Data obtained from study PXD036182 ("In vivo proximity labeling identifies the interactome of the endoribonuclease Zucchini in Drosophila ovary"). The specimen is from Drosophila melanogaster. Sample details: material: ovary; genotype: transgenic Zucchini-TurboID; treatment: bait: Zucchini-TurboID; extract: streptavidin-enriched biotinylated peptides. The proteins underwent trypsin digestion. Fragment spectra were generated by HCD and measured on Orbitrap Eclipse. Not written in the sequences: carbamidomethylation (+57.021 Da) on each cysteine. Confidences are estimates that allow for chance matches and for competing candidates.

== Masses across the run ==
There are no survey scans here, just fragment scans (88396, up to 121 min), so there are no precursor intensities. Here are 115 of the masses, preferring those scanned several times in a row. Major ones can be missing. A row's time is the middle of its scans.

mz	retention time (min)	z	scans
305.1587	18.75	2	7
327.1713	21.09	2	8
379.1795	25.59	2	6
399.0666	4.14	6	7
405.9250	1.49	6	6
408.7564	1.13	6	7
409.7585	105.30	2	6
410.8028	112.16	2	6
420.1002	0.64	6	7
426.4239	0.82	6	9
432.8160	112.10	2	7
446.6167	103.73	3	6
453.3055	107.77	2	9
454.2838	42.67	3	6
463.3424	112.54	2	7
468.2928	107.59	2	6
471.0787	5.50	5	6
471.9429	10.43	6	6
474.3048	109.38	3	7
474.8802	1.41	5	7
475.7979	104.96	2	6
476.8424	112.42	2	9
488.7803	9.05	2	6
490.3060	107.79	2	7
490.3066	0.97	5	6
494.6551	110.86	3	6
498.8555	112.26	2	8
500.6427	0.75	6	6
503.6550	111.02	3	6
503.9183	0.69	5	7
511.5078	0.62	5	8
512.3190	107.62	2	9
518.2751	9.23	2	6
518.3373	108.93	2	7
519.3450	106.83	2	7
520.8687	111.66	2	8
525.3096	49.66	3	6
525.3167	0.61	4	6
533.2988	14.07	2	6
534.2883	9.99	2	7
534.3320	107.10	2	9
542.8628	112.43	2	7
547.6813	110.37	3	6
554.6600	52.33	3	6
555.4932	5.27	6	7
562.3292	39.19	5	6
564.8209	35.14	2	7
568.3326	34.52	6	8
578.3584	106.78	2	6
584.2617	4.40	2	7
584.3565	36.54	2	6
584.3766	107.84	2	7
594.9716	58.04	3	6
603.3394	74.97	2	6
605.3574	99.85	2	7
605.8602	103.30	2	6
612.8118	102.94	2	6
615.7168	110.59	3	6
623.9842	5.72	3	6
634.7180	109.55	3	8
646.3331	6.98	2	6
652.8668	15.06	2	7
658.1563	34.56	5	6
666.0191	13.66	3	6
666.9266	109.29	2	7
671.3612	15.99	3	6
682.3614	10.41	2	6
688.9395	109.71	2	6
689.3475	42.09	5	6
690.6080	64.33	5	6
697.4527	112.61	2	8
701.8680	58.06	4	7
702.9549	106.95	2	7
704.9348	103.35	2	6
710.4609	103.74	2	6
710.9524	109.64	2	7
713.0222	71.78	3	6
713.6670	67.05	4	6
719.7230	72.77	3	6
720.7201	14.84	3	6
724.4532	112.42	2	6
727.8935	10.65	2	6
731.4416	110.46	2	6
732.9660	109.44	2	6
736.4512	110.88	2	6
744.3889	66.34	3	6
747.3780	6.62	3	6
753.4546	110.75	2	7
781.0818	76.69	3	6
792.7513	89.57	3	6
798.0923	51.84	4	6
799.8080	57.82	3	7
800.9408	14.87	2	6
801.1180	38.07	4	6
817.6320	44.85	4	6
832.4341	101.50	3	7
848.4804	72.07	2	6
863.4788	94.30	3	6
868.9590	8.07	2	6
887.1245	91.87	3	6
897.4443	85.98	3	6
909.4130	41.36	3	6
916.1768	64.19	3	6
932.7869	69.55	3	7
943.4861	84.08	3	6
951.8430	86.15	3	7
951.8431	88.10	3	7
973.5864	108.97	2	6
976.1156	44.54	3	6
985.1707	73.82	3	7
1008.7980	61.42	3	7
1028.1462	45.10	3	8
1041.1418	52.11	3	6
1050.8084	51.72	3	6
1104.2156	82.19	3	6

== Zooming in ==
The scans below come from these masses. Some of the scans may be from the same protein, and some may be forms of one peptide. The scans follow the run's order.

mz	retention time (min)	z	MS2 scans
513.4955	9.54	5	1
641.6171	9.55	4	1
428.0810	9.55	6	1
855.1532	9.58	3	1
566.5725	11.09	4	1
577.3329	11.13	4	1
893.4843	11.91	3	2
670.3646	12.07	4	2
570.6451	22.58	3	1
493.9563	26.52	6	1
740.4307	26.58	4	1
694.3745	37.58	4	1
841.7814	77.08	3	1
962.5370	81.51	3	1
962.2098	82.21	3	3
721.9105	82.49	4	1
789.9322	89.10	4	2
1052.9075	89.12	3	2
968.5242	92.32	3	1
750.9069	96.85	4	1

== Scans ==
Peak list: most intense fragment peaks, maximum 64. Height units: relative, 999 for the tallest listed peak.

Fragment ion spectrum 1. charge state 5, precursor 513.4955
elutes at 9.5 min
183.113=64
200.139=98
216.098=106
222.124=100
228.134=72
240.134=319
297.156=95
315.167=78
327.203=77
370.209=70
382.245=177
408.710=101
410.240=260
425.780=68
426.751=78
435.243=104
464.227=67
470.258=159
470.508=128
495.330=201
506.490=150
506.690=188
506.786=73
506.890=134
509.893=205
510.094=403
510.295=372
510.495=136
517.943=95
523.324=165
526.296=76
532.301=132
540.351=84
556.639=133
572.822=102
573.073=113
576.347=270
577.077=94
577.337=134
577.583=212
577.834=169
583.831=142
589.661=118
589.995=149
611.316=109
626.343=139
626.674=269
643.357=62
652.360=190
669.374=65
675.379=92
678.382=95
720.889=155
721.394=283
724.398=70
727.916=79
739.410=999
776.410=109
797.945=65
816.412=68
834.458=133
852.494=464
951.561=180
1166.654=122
Labelled peaks:
739.410,y6
852.494,y7
510.094,precursor-17^5+
510.295,precursor-17^5+ M+1
240.134,b2-18
721.394,y6-18
576.347,y5
410.240,b4-18
509.893,precursor-18^5+
652.360,y11^2+
951.561,y8
523.324,b5-18
720.889,y12^2+
589.995,y15^3+ M+1
583.831,y10^2+
510.495,precursor-17^5+ M+2
834.458,y14^2+
556.639,y14^3+
1166.654,y10
589.661,y15^3+
776.410,y13-17^2+
216.098,internal SQ
435.243,y11^3+
200.139,internal QV-28
297.156,b3-18
315.167,b3
426.751,y7^2+
327.203,internal QVV
228.134,internal QV
370.209,y6^2+
797.945,b14-18^2+
643.357,y11-18^2+
Top hit: EKGLIKQVVQHHSQVIYTRATK, probability 0.90
Protein: Small ribosomal subunit protein eS25 (RpS25, P48588)

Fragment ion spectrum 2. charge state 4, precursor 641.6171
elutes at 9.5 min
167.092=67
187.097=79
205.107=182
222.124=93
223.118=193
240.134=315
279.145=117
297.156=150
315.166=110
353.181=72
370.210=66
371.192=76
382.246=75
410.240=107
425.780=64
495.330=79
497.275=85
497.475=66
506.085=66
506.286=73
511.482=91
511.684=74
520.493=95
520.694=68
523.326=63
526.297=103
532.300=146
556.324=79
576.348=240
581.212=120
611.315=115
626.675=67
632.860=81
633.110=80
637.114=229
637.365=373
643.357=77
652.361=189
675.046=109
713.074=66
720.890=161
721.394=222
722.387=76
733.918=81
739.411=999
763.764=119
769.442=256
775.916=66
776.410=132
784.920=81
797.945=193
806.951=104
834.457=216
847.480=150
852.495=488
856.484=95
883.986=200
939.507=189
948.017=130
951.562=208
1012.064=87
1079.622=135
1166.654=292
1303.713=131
Same neutral mass as scan 1, at another charge and at about the same time. Recurring here: scan 1's y6, y6^2+, y7, y8, y10, y11^2+, y12^2+ and y14^2+.
Labelled peaks:
739.411,y6
852.495,y7
637.365,precursor-17^4+
240.134,b2-18
1166.654,y10
769.442,y20^3+
576.348,y5
637.114,precursor-18^4+
721.394,y6-18
834.457,y14^2+
951.562,y8
883.986,y15^2+
797.945,b14-18^2+
652.361,y11^2+
939.507,y16-17^2+
720.890,y12^2+
847.480,b15-18^2+
297.156,b3-18
1079.622,y9
776.410,y13-17^2+
1303.713,y11
948.017,y16^2+
315.166,b3
675.046,y17^3+
410.240,b4-18
806.951,b14^2+
856.484,b15^2+
1012.064,y17^2+
784.920,y13^2+
733.918,b13-18^2+
643.357,y11-18^2+
722.387,y6-17
775.916,y13-18^2+
370.210,y6^2+
523.326,b5-18
Top hit: EKGLIKQVVQHHSQVIYTRATK, probability 0.99
Protein: Small ribosomal subunit protein eS25 (RpS25, P48588)

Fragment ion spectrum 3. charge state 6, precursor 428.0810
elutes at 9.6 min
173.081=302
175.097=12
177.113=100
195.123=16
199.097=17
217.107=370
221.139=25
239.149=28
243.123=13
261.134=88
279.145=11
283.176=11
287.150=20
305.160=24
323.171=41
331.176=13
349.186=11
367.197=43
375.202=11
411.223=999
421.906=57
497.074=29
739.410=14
Labelled peaks:
411.223,b4-17
739.410,y6
Top hit: EKGLIKQVVQHHSQVIYTRATK, probability 0.60
Protein: Small ribosomal subunit protein eS25 (RpS25, P48588), if the peptide is right

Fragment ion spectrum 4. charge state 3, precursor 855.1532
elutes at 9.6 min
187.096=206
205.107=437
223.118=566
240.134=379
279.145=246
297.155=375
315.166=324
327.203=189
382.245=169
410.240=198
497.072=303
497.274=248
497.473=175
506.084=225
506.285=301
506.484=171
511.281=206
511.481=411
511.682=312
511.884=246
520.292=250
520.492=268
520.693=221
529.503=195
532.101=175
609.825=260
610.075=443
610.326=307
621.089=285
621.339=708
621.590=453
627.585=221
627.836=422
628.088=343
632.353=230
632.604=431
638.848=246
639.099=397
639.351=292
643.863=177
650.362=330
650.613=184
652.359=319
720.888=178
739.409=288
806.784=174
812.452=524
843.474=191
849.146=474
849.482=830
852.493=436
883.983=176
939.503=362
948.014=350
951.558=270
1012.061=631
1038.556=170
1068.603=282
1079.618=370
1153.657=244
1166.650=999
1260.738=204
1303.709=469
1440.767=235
The same neutral mass as scan 2, in a different charge state and at about the same time. Recurring here: that scan's y9, y10, y11, y11^2+, y12^2+, y15^2+, y16^2+ and y17^2+.
Labelled peaks:
1166.650,y10
849.482,precursor-17^3+
1012.061,y17^2+
849.146,precursor-18^3+
1303.709,y11
852.493,y7
240.134,b2-18
297.155,b3-18
1079.618,y9
939.503,y16-17^2+
948.014,y16^2+
315.166,b3
652.359,y11^2+
739.409,y6
1068.603,y18^2+
951.558,y8
1153.657,y20^2+
1440.767,y12
1260.738,b11
410.240,b4-18
327.203,internal QVV
720.888,y12^2+
883.983,y15^2+
Top hit: EKGLIKQVVQHHSQVIYTRATK, probability 0.99
Protein: Small ribosomal subunit protein eS25 (RpS25, P48588)

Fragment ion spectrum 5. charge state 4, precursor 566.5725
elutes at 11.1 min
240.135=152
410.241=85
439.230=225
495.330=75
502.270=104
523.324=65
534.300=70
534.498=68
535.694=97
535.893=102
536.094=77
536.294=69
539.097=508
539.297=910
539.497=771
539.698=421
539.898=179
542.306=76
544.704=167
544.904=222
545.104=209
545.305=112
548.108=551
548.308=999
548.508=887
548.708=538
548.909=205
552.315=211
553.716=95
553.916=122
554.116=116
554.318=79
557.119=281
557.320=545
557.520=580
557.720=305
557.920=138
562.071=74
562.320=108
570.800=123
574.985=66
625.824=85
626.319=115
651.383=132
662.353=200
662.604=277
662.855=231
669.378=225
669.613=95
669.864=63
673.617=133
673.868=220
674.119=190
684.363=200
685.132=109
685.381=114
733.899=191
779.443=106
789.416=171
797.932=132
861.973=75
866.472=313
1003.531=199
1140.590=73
Against scan 4, the neutral mass is about 300.18 Da lighter. Shifted by that mass: that scan's y6 to 439.230 (y3 here), y7 to 552.315 (y4 here), y8 to 651.383 (y5 here), y9 to 779.443 (y6 here), y10 to 866.472 (y7 here).
Labelled peaks:
866.472,y7
439.230,y3
669.378,y17^3+
552.315,y4
684.363,y11^2+
1003.531,y8
733.899,y12^2+
789.416,y13-17^2+
240.135,b2-18
651.383,y5
797.932,y13^2+
570.800,y9^2+
626.319,y10-17^2+
562.320,precursor-17^4+
779.443,y6
502.270,y8^2+
410.241,b4-18
625.824,y10-18^2+
861.973,y14^2+
562.071,precursor-18^4+
1140.590,y9
534.300,y4-18
574.985,y14^3+
523.324,b5-18
Top hit: EKGLIKQVVQHHSQVIYTR, probability 0.99
Protein: Small ribosomal subunit protein eS25 (RpS25, P48588)

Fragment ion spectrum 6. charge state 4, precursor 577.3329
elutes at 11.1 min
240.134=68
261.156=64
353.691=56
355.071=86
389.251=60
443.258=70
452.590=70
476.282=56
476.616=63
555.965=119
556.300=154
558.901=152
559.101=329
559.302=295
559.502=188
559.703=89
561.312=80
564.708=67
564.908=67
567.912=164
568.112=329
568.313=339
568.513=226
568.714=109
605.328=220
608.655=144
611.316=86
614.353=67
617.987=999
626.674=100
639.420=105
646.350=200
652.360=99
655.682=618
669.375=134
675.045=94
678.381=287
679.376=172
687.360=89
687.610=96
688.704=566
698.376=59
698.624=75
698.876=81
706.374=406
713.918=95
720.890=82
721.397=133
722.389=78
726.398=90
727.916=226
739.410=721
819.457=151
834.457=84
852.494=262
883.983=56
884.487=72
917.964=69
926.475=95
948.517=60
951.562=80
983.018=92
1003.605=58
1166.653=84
Relative to scan 4, the neutral mass is about 257.14 Da lighter. The peaks in common include that scan's y6, y7, y8, y10, y11^2+, y12^2+ and y15^2+. Moved by the same mass: that scan's b11 to 1003.605 (b9 here).
Labelled peaks:
739.410,y6
678.381,b12^2+
852.494,y7
727.916,b13^2+
669.375,b12-18^2+
721.397,y6-18
639.420,b6
652.360,y11^2+
675.045,y17^3+
834.457,y14^2+
1166.653,y10
720.890,y12^2+
951.562,y8
722.389,y6-17
884.487,y15^2+ M+1
452.590,b12^3+
614.353,b11^2+
1003.605,b9
476.282,y8^2+
883.983,y15^2+
Top hit: GLIKQVVQHHSQVIYTRATK, probability 0.99
Protein: Small ribosomal subunit protein eS25 (RpS25, P48588)

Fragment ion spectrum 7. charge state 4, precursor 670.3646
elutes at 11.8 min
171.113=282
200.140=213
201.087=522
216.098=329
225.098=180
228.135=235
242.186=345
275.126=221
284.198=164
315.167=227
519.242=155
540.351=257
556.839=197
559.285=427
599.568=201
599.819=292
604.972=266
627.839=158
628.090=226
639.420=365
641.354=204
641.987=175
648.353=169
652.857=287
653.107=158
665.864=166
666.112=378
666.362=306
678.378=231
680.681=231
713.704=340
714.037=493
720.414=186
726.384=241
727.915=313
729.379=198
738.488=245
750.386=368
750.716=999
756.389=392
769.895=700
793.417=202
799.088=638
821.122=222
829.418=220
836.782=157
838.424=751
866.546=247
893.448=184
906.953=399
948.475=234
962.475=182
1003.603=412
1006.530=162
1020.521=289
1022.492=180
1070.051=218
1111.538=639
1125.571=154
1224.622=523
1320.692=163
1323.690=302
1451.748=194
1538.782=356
Compared with scan 6, the neutral mass is about 372.13 Da heavier. Shared peaks include that scan's b6, b9, b12^2+ and b13^2+. Shifted by that mass, divided by the ion's charge: scan 6's y6 to 1111.538 (y10 here), y7 to 1224.622 (y11 here), y8 to 1323.690 (y12 here), y10 to 1538.782 (y14 here), y11^2+ to 838.424 (y15^2+ here).
Labelled peaks:
838.424,y15^2+
769.895,y14^2+
1111.538,y10
799.088,y21^3+
1224.622,y11
201.087,y2-18
714.037,y19^3+ M+1
559.285,y15^3+
1003.603,b9
906.953,y16^2+
756.389,y20^3+
666.112,precursor-17^4+
639.420,b6
1538.782,y14
242.186,internal IK
713.704,y19^3+
216.098,internal SQ
727.915,b13^2+
666.362,precursor-17^4+ M+1
1323.690,y12
599.819,y21^4+ M+1
1020.521,y18^2+
171.113,b2
604.972,y16^3+
540.351,b5
866.546,b8
738.488,b7
726.384,y13^2+
228.135,internal QV
948.475,y9
678.378,b12^2+
680.681,y18^3+
315.167,internal SQV
628.090,y22^4+ M+1
275.126,internal HH
829.418,y8-18
1070.051,y19^2+
200.140,internal QV-28
599.568,y21^4+
1451.748,y13
962.475,y17-17^2+
225.098,internal HS
665.864,precursor-18^4+
284.198,b3
627.839,y22^4+
836.782,y22^3+
519.242,y5
1125.571,y20-17^2+
Top hit: GLIKQVVQHHSQVIYTRATKGDEA, probability 0.99
Protein: Small ribosomal subunit protein eS25 (RpS25, P48588)

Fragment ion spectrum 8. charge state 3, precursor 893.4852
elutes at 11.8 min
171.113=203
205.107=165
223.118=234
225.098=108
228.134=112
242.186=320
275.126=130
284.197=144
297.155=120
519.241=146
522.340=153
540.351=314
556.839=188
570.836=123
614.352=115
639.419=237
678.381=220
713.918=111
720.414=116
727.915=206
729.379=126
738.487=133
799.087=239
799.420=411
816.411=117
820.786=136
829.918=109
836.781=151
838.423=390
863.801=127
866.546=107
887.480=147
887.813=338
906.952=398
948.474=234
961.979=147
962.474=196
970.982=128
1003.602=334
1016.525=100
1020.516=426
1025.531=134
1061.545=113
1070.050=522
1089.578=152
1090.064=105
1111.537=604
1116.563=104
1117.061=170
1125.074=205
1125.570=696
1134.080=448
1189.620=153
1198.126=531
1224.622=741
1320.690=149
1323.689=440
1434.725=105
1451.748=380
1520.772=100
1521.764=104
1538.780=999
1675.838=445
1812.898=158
Same neutral mass as scan 7, in a different charge state and at about the same time. Recurring here: that scan's y13, y14, y15^2+, y16^2+, y18^2+, y19^2+, y21^3+ and y22^3+.
Labelled peaks:
1538.780,y14
1224.622,y11
1125.570,y20-17^2+
1111.537,y10
1198.126,y21^2+
1070.050,y19^2+
1134.080,y20^2+
1675.838,y15
1323.689,y12
1020.516,y18^2+
799.420,y21^3+ M+1
906.952,y16^2+
838.423,y15^2+
1451.748,y13
887.813,precursor-17^3+
1003.602,b9
242.186,internal IK
540.351,b5
799.087,y21^3+
639.419,b6
948.474,y9
678.381,b12^2+
727.915,b13^2+
1125.074,y20-18^2+
171.113,b2
962.474,y17-17^2+
1812.898,y16
1189.620,y21-17^2+
522.340,b5-18
836.781,y22^3+
961.979,y17-18^2+
887.480,precursor-18^3+
519.241,y5
284.197,b3
738.487,b7
275.126,internal HH
970.982,y17^2+
570.836,b10^2+
614.352,b11^2+
1061.545,y19-17^2+
228.134,internal QV
225.098,internal HS
866.546,b8
1434.725,y13-17
1521.764,y14-17
1520.772,y14-18
Top hit: GLIKQVVQHHSQVIYTRATKGDEA, probability 0.99
Protein: Small ribosomal subunit protein eS25 (RpS25, P48588)

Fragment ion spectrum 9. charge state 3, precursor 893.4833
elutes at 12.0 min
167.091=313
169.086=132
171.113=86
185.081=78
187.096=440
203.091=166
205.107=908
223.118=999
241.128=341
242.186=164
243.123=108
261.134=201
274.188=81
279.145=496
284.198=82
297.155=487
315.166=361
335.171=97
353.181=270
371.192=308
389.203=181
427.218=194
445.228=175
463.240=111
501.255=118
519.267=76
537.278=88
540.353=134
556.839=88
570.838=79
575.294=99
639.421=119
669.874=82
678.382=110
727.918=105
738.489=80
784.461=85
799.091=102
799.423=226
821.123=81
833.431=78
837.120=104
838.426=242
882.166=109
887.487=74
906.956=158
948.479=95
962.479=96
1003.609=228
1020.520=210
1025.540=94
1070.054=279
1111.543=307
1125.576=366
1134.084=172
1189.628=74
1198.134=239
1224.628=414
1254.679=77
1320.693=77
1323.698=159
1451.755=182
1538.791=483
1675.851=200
Same neutral mass as scan 7, at another charge and at about the same time. The peaks in common include that scan's y12, y13, y14, y15^2+, y16^2+, y18^2+, y19^2+ and y21^3+.
Labelled peaks:
297.155,internal SQV-18
1538.791,y14
1224.628,y11
1125.576,y20-17^2+
315.166,internal SQV
1111.543,y10
1070.054,y19^2+
838.426,y15^2+
1198.134,y21^2+
1003.609,b9
799.423,y21^3+ M+1
1020.520,y18^2+
1675.851,y15
1451.755,y13
1134.084,y20^2+
1323.698,y12
906.956,y16^2+
540.353,b5
639.421,b6
678.382,b12^2+
727.918,b13^2+
799.091,y21^3+
962.479,y17-17^2+
948.479,y9
171.113,b2
784.461,b14^2+
669.874,b12-17^2+
284.198,b3
738.489,b7
570.838,b10^2+
1254.679,y22^2+
1189.628,y21-17^2+
887.487,precursor-18^3+
Top hit: GLIKQVVQHHSQVIYTRATKGDEA, probability 0.99
Protein: Small ribosomal subunit protein eS25 (RpS25, P48588)

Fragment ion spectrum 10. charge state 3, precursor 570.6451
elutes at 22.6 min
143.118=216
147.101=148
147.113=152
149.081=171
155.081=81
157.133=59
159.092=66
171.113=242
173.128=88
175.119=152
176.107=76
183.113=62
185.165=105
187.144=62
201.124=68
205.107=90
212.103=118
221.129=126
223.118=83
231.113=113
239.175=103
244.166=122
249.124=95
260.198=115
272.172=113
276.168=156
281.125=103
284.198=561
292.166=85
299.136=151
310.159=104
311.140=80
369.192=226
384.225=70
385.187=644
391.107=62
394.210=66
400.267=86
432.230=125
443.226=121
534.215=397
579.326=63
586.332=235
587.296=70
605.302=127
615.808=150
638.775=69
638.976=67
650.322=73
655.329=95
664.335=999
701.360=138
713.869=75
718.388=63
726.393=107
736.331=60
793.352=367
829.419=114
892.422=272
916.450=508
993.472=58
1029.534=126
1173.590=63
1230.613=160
Labelled peaks:
664.335,y13^2+
284.198,b3
916.450,y8
171.113,b2
586.332,y5
143.118,a2
1230.613,y12
175.119,y1
299.136,internal PGGS
615.808,y12^2+
701.360,y6
1029.534,y9
212.103,internal PGG
829.419,y7
272.172,y2
655.329,y13-18^2+
173.128,internal SI-28
400.267,y3
155.081,internal PG
713.869,y14^2+
587.296,y11^2+
201.124,internal SI
1173.590,y11
183.113,internal SI-18
Top hit: GLLVPGGSISQDGEKPR, probability 0.99
Protein: Protein krasavietz (kra, Q9VNE2)

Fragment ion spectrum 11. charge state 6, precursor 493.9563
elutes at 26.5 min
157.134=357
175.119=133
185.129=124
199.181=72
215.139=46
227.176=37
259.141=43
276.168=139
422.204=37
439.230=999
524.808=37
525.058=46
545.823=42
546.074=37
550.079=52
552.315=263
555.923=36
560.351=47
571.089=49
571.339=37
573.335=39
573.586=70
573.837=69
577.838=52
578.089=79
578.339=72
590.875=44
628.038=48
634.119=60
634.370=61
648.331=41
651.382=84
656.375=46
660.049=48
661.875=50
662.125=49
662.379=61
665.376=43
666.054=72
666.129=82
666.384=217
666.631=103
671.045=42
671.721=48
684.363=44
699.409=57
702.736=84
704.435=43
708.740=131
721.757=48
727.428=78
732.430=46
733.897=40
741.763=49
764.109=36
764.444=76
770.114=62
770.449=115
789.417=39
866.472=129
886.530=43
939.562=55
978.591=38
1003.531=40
Relative to scan 5, the neutral mass is about 695.43 Da heavier. Recurring here: scan 5's y3, y4, y5, y7, y8, y11^2+ and y12^2+.
Labelled peaks:
439.230,y3
157.134,a2
552.315,y4
276.168,y2
175.119,y1
866.472,y7
185.129,b2
770.449,b20^3+ M+1
651.382,y5
727.428,b19^3+
199.181,internal LI-28
770.114,b20^3+
684.363,y11^2+
259.141,y2-17
1003.531,y8
733.897,y12^2+
789.417,y13-17^2+
978.591,b17^2+
227.176,internal LI
422.204,y3-17
Top hit: ALIELREKGLIKQVVQHHSQVIYTR, probability 0.90
Protein: Small ribosomal subunit protein eS25 (RpS25, P48588)

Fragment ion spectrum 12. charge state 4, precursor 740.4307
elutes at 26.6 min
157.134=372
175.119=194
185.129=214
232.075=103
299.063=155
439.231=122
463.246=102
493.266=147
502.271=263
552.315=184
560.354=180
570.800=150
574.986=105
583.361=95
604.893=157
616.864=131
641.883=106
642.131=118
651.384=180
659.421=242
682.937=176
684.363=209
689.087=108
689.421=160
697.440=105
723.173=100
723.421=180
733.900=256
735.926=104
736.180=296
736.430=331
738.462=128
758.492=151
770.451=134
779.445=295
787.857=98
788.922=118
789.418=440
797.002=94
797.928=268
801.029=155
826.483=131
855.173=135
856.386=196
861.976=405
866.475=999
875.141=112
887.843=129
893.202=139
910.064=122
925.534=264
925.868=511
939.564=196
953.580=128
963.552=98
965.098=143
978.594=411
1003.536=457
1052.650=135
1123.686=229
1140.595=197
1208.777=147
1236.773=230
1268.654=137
Same neutral mass as scan 11, at another charge and at about the same time. Shared peaks include that scan's y1, y3, y4, y5, y7, y8, y11^2+ and y12^2+.
Labelled peaks:
866.475,y7
925.868,y23^3+ M+1
1003.536,y8
789.418,y13-17^2+
978.594,b17^2+
861.976,y14^2+
157.134,a2
736.430,precursor-17^4+ M+1
736.180,precursor-17^4+
779.445,y6
797.928,y13^2+
925.534,y23^3+
502.271,y8^2+
733.900,y12^2+
1236.773,b11
1123.686,b10
185.129,b2
684.363,y11^2+
1140.595,y9
175.119,y1
552.315,y4
651.384,y5
682.937,b12^2+
570.800,y9^2+
1208.777,a11
493.266,y8-18^2+
1268.654,y10
887.843,y22^3+
953.580,b8
439.231,y3
910.064,b16^2+
788.922,y13-18^2+
574.986,y14^3+
735.926,precursor-18^4+
Top hit: ALIELREKGLIKQVVQHHSQVIYTR, probability 0.99
Protein: Small ribosomal subunit protein eS25 (RpS25, P48588)

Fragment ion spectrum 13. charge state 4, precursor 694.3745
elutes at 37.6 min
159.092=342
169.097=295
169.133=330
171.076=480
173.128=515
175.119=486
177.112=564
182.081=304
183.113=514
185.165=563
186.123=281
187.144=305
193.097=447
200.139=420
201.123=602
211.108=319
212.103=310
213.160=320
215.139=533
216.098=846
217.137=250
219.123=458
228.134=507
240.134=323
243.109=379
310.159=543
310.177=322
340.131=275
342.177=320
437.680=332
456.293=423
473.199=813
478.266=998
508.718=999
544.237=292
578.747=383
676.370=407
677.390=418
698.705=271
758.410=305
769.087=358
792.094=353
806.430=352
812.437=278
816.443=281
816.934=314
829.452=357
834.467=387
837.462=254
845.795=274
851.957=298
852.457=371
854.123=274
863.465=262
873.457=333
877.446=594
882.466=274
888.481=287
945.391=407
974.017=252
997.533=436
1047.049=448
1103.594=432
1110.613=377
Labelled peaks:
478.266,y4
228.134,b2
1047.049,y17^2+
997.533,y8
1103.594,y18^2+
200.139,a2
834.467,y7
1110.613,y9
852.457,y14^2+ M+1
769.087,y19^3+
829.452,b7
310.177,y2
342.177,b3
211.108,b2-17
851.957,y14^2+
816.443,y13^2+
812.437,b7-17
Top hit: LNNQVLFDKATYEKLYKEVPAYK, probability 0.99
Protein: Small ribosomal subunit protein eS25 (RpS25, P48588)

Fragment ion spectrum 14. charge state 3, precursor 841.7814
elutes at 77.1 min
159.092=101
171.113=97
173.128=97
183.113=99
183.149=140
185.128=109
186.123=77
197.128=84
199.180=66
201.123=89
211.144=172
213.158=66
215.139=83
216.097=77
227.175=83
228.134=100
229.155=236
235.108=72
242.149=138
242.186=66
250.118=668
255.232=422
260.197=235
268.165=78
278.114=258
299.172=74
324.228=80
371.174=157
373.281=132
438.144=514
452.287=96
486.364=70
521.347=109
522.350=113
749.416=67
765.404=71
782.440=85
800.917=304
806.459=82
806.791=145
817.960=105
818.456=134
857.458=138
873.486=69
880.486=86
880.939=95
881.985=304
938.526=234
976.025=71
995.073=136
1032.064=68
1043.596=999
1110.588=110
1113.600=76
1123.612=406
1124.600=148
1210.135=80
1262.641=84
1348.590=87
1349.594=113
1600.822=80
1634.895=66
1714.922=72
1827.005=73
Labelled peaks:
1043.596,y19^2+
250.118,a2
438.144,b3
1123.612,y20^2+
881.985,y16^2+
278.114,b2
260.197,y2
938.526,y17^2+
211.144,internal PL
371.174,internal CPL
183.149,internal PL-28
242.149,internal LQ
995.073,y18^2+
818.456,y15^2+ M+1
373.281,y3
185.128,internal LA
817.960,y15^2+
452.287,internal PLLQ
782.440,y14^2+
227.175,internal LL
324.228,internal PLL
486.364,y4
749.416,y20^3+
242.186,y2-18
1634.895,y15
199.180,internal LL-28
Top hit: NYCPLLQAFASTDRSELALILK, probability 0.90
Protein: Protein krasavietz (kra, Q9VNE2)

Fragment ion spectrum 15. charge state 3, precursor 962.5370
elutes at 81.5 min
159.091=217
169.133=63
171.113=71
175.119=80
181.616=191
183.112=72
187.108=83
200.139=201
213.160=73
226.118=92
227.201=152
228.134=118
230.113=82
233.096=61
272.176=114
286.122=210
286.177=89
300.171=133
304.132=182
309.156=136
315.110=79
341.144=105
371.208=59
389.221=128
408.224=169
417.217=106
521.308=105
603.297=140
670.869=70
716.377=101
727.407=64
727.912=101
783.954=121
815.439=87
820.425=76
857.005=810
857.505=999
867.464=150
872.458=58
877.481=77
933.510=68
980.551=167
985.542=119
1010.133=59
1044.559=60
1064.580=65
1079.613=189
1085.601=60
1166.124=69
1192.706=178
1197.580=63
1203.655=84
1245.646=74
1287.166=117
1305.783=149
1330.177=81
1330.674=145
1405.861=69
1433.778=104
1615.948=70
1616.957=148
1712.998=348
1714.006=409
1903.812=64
Labelled peaks:
857.505,y15^2+ M+1
857.005,y15^2+
1714.006,y15 M+1
1712.998,y15
159.091,W immonium
286.122,b3-18
1079.613,y9
304.132,b3
1192.706,y10
408.224,internal VPPN
980.551,y8
867.464,y7
1305.783,y11
603.297,b5
309.156,internal PPN
389.221,a4
417.217,b4
521.308,internal PPNVL
716.377,b6
286.177,internal TAL
815.439,b7
1615.948,y14
233.096,b2
1085.601,y20^2+
371.208,internal ALW
Top hit: MTALWLVN(deam)GSVPPNVLLVLNNEHLIK, probability 0.95
Protein: Protein krasavietz (kra, Q9VNE2)

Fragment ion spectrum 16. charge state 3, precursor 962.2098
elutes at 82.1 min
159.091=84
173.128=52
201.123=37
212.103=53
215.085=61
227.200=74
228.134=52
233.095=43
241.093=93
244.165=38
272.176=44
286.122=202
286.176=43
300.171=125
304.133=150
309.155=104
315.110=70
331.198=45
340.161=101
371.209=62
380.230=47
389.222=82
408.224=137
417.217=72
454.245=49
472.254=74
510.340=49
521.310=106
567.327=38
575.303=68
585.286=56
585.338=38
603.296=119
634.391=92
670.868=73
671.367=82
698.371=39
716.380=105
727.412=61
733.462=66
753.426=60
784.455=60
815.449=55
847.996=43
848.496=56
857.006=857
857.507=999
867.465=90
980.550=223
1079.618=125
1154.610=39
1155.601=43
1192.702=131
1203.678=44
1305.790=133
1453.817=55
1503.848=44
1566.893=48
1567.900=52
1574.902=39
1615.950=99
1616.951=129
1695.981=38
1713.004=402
Compared with scan 15, the neutral mass is about 0.98 Da lighter. The peaks in common include that scan's y7, y8, y9, y10, y11, y14, y15 and y15^2+.
Labelled peaks:
857.507,y15^2+ M+1
857.006,y15^2+
1713.004,y15
980.550,y8
286.122,b3-18
304.133,b3
408.224,internal VPPN
1305.790,y11
1192.702,y10
1616.951,y14 M+1
1079.618,y9
300.171,internal LW
603.296,b5
521.310,internal PPNVL
716.380,b6
309.155,internal PPN
1615.950,y14
634.391,internal PPNVLL
867.465,y7
159.091,W immonium
389.222,a4
472.254,internal TALW
417.217,b4
575.303,a5
371.209,internal ALW
215.085,b2-18
753.426,y6
848.496,y15-17^2+
585.286,b5-18
815.449,b7
212.103,internal PN
228.134,internal LN
510.340,y4
272.176,internal LW-28
286.176,internal TAL
847.996,y15-18^2+
233.095,b2
1154.610,b11-18
698.371,b6-18
1695.981,y15-17
Top hit: MTALWLVNGSVPPNVLLVLNNEHLIK, probability 0.99
Protein: Protein krasavietz (kra, Q9VNE2)

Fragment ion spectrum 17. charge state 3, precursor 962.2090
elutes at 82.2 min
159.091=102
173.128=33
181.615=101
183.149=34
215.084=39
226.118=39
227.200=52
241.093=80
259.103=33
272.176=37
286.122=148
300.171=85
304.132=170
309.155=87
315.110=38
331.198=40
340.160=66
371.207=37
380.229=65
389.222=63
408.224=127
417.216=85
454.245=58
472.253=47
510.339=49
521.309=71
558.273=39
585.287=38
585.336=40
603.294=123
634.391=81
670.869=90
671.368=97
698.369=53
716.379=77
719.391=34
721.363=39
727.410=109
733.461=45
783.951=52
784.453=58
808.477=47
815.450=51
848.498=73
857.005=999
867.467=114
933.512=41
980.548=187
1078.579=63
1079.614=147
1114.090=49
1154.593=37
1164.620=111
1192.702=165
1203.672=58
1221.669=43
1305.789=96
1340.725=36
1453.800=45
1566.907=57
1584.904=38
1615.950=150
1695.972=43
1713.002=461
Same precursor as scan 16 and at about the same time. Recurring here: that scan's y7, y8, y9, y10, y11, y14, y15 and y15^2+.
Labelled peaks:
857.005,y15^2+
1713.002,y15
980.548,y8
304.132,b3
1192.702,y10
1615.950,y14
286.122,b3-18
1079.614,y9
408.224,internal VPPN
603.294,b5
867.467,y7
159.091,W immonium
1305.789,y11
309.155,internal PPN
300.171,internal LW
417.216,b4
634.391,internal PPNVLL
241.093,internal NGS-18
716.379,b6
848.498,y15-17^2+
521.309,internal PPNVL
389.222,a4
698.369,b6-18
815.450,b7
510.339,y4
808.477,y14^2+
472.253,internal TALW
1695.972,y15-17
215.084,b2-18
585.287,b5-18
371.207,internal ALW
1154.593,b11-18
272.176,internal LW-28
259.103,internal NGS
Top hit: MTALWLVNGSVPPNVLLVLNNEHLIK, probability 0.99
Protein: Protein krasavietz (kra, Q9VNE2)

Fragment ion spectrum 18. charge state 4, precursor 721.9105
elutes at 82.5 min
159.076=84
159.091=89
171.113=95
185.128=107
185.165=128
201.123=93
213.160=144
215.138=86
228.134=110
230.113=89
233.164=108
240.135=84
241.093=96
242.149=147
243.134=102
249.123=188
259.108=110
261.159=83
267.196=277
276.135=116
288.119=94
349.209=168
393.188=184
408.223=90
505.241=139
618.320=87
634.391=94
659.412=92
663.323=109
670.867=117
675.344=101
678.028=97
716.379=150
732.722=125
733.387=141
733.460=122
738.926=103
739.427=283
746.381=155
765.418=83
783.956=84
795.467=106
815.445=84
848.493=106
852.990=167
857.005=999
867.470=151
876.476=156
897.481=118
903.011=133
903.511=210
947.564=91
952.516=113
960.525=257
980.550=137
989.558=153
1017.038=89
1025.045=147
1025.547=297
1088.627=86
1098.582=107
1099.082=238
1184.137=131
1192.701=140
The same neutral mass as scan 16, in a different charge state and at about the same time. The peaks in common include scan 16's b6, b7, y7, y8, y10 and y15^2+.
Labelled peaks:
857.005,y15^2+
867.470,y7
716.379,b6
1192.701,y10
980.550,y8
276.135,a3
848.493,y15-17^2+
634.391,internal PPNVLL
408.223,internal VPPN
159.091,W immonium
815.445,b7
Top hit: MTALWLVNGSVPPNVLLVLNNEHLIK, probability 0.60
Protein: Protein krasavietz (kra, Q9VNE2), if the peptide is right

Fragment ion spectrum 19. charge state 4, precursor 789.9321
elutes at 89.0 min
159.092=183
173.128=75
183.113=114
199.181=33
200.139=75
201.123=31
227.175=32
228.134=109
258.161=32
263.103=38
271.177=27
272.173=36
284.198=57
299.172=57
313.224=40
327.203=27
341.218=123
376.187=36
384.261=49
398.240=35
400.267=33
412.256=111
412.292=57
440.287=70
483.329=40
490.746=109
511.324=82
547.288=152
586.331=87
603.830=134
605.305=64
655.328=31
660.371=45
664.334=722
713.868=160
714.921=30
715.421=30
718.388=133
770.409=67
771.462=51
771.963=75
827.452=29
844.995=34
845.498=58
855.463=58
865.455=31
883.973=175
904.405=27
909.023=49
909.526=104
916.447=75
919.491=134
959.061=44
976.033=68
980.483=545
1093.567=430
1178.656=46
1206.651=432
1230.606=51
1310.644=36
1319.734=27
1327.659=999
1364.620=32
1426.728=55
Compared with scan 10, this peptide measures about 1446.79 Da heavier. Shared peaks include that scan's y2, y3, y5, y8, y12, y13^2+ and y14^2+.
Labelled peaks:
1327.659,y13
664.334,y13^2+
980.483,b8
1206.651,b10
1093.567,b9
883.973,y18^2+
713.868,y14^2+
547.288,b9^2+
603.830,b10^2+
919.491,y19^2+
718.388,b6
341.218,internal GGLL
183.113,internal SI-18
228.134,internal GGL
490.746,b8^2+
586.331,y5
173.128,internal SI-28
916.447,y8
976.033,y20^2+
770.409,y15^2+
605.305,b5
855.463,y17^2+
299.172,internal IAGG
284.198,internal GLL
1426.728,y14
1230.606,y12
1178.656,a10
660.371,b11^2+
263.103,internal FD
272.173,y2
1310.644,y13-17
376.187,internal LFD
400.267,y3
199.181,internal IL-28
227.175,internal IL
201.123,internal SI
865.455,b7
655.328,y13-18^2+
1319.734,b11
Top hit: RYGEVLFDILIAGGLLVPGGSISQDGEKPR, probability 0.99
Protein: Protein krasavietz (kra, Q9VNE2)

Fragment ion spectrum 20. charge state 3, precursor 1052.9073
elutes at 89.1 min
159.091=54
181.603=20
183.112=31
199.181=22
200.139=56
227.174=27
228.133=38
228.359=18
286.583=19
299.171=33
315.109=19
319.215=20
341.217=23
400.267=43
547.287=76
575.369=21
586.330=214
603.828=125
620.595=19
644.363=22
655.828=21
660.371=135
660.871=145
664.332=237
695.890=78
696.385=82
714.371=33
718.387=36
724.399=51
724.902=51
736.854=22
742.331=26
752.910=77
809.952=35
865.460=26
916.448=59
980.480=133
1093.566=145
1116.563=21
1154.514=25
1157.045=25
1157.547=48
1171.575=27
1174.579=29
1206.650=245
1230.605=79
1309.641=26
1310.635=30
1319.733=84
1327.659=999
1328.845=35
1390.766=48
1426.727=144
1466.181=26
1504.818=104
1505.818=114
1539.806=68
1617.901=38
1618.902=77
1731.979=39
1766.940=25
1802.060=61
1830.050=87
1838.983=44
Same neutral mass as scan 19, in a different charge state and at about the same time. Shared peaks include that scan's b11^2+, y3, y5, y8, y12, y13, y13^2+ and y14.
Labelled peaks:
1327.659,y13
1206.650,b10
664.332,y13^2+
586.330,y5
660.871,b11^2+ M+1
1093.566,b9
1426.727,y14
660.371,b11^2+
980.480,b8
603.828,b10^2+
1505.818,b14 M+1
1504.818,b14
1830.050,b17
1319.733,b11
696.385,b12^2+ M+1
1230.605,y12
695.890,b12^2+
752.910,b14^2+
547.287,b9^2+
1539.806,y15
1802.060,a17
916.448,y8
724.902,b13^2+ M+1
724.399,b13^2+
1390.766,b12
400.267,y3
1617.901,b15
228.133,internal GGL
718.387,b6
299.171,internal IAGG
1310.635,y13-17
227.174,internal IL
865.460,b7
1309.641,y13-18
1766.940,y18
341.217,internal GGLL
199.181,internal IL-28
1116.563,y10
Top hit: RYGEVLFDILIAGGLLVPGGSISQDGEKPR, probability 0.99
Protein: Protein krasavietz (kra, Q9VNE2)

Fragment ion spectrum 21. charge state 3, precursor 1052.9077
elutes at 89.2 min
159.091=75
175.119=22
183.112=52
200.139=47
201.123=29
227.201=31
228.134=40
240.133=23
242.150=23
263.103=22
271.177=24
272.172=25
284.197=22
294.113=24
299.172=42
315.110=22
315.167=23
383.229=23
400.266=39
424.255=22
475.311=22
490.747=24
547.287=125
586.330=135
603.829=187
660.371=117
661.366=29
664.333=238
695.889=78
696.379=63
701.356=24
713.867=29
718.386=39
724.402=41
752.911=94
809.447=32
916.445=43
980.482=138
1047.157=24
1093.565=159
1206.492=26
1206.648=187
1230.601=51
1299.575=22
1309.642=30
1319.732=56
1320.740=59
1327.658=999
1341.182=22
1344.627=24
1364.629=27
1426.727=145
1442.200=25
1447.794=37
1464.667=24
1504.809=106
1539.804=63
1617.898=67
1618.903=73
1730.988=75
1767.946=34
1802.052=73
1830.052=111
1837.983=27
Same precursor as scan 20 and at about the same time. Recurring here: that scan's y3, y5, y8, y12, y13, y13^2+, y14 and y15.
Labelled peaks:
1327.658,y13
664.333,y13^2+
603.829,b10^2+
1206.648,b10
1093.565,b9
1426.727,y14
980.482,b8
586.330,y5
547.287,b9^2+
660.371,b11^2+
1830.052,b17
1504.809,b14
752.911,b14^2+
695.889,b12^2+
1730.988,b16
1618.903,b15 M+1
1802.052,a17
1617.898,b15
1539.804,y15
1320.740,b11 M+1
1319.732,b11
183.112,internal SI-18
1230.601,y12
916.445,y8
299.172,internal IAGG
724.402,b13^2+
228.134,internal GGL
718.386,b6
400.266,y3
1447.794,b13
809.447,b15^2+
1309.642,y13-18
201.123,internal SI
713.867,y14^2+
1837.983,y19
272.172,y2
490.747,b8^2+
701.356,y6
242.150,internal IAG
315.167,internal GEK
263.103,internal FD
284.197,internal GLL
175.119,y1
Top hit: RYGEVLFDILIAGGLLVPGGSISQDGEKPR, probability 0.99
Protein: Protein krasavietz (kra, Q9VNE2)

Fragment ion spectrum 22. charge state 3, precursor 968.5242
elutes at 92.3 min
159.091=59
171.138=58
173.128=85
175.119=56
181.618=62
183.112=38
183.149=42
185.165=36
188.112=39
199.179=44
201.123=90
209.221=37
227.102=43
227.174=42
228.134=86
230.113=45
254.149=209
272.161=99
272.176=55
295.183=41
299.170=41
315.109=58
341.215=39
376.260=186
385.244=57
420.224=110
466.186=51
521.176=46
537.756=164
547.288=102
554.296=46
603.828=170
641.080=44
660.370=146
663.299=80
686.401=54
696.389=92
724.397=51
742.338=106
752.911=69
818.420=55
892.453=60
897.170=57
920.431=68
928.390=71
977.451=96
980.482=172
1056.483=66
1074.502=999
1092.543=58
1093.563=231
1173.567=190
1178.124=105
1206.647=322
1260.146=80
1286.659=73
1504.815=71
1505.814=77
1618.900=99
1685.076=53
Relative to scan 19, the neutral mass is about 253.15 Da lighter. The peaks in common include scan 19's b8, b9, b9^2+, b10, b10^2+ and b11^2+. Moved by the same mass, divided by the ion's charge: scan 19's y8 to 663.299 (y6 here), y12 to 977.451 (y10 here), y13 to 1074.502 (y11 here), y13^2+ to 537.756 (y11^2+ here), y14 to 1173.567 (y12 here).
Labelled peaks:
1074.502,y11
1206.647,b10
1093.563,b9
254.149,internal VPG
1173.567,y12
980.482,b8
603.828,b10^2+
537.756,y11^2+
660.370,b11^2+
547.288,b9^2+
977.451,y10
201.123,internal SI
228.134,internal GGL
173.128,internal SI-28
663.299,y6
1505.814,b14 M+1
1286.659,y13
1504.815,b14
752.911,b14^2+
920.431,y9
1056.483,y11-18
724.397,b13^2+
199.179,internal IL-28
227.174,internal IL
299.170,internal IAGG
341.215,internal GGLL
183.112,internal SI-18
Top hit: RYGEVLFDILIAGGLLVPGGSISQDGEK, probability 0.90
Protein: Protein krasavietz (kra, Q9VNE2)

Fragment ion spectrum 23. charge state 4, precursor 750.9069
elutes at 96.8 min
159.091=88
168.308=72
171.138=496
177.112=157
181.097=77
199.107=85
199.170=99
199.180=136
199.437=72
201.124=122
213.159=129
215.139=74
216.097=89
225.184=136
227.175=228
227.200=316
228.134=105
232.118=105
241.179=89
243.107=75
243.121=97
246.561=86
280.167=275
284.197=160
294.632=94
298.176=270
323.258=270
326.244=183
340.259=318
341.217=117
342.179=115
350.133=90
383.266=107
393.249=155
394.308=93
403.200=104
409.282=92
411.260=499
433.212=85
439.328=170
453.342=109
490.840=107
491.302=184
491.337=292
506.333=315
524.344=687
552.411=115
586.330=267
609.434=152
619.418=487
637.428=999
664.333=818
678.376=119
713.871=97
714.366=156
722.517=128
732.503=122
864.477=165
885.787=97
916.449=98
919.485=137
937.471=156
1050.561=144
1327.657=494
Compared with scan 19, the neutral mass is about 156.10 Da lighter. Recurring here: that scan's y5, y8, y13, y13^2+, y14^2+ and y19^2+. Shifted by that mass: scan 19's b9 to 937.471 (b8 here), b10 to 1050.561 (b9 here).
Labelled peaks:
664.333,y13^2+
1327.657,y13
586.330,y5
937.471,b8
1050.561,b9
919.485,y19^2+
342.179,y6-18^2+
916.449,y8
713.871,y14^2+
350.133,b3
Top hit: YGEVLFDILIAGGLLVPGGSISQDGEKPR, probability 0.90
Protein: Protein krasavietz (kra, Q9VNE2)

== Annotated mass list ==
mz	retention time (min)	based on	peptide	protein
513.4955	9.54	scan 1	EKGLIKQVVQHHSQVIYTRATK	RpS25
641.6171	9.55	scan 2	EKGLIKQVVQHHSQVIYTRATK	RpS25
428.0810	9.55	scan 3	EKGLIKQVVQHHSQVIYTRATK (uncertain)	RpS25, if the peptide is right
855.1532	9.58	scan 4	EKGLIKQVVQHHSQVIYTRATK	RpS25
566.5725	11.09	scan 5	EKGLIKQVVQHHSQVIYTR	RpS25
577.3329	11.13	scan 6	GLIKQVVQHHSQVIYTRATK	RpS25
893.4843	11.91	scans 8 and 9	GLIKQVVQHHSQVIYTRATKGDEA	RpS25
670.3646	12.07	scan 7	GLIKQVVQHHSQVIYTRATKGDEA	RpS25
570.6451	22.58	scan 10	GLLVPGGSISQDGEKPR	kra
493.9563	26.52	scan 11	ALIELREKGLIKQVVQHHSQVIYTR	RpS25
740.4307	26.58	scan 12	ALIELREKGLIKQVVQHHSQVIYTR	RpS25
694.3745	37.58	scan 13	LNNQVLFDKATYEKLYKEVPAYK	RpS25
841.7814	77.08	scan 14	NYCPLLQAFASTDRSELALILK	kra
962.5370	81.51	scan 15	MTALWLVN(deam)GSVPPNVLLVLNNEHLIK	kra
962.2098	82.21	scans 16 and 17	MTALWLVNGSVPPNVLLVLNNEHLIK	kra
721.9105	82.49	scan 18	MTALWLVNGSVPPNVLLVLNNEHLIK (uncertain)	kra, if the peptide is right
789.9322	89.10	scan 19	RYGEVLFDILIAGGLLVPGGSISQDGEKPR	kra
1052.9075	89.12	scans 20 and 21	RYGEVLFDILIAGGLLVPGGSISQDGEKPR	kra
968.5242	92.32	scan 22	RYGEVLFDILIAGGLLVPGGSISQDGEK	kra
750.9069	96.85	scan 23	YGEVLFDILIAGGLLVPGGSISQDGEKPR	kra

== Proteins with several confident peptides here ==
- Scans 1, 2, 4, 5, 6, 7, 8, 9, 11, 12 and 13: 6 peptides of Small ribosomal subunit protein eS25 (RpS25, P48588). These scans cover residues 43-65 and 86-117 of its 117 residues. Scan 3 may belong here too.
- Scans 10, 14, 15, 16, 17, 19, 20, 21, 22 and 23: 6 peptides of Protein krasavietz (kra, Q9VNE2). These scans cover residues 64-93, 154-179 and 324-345 of its 422 residues. Scan 18 may belong here too.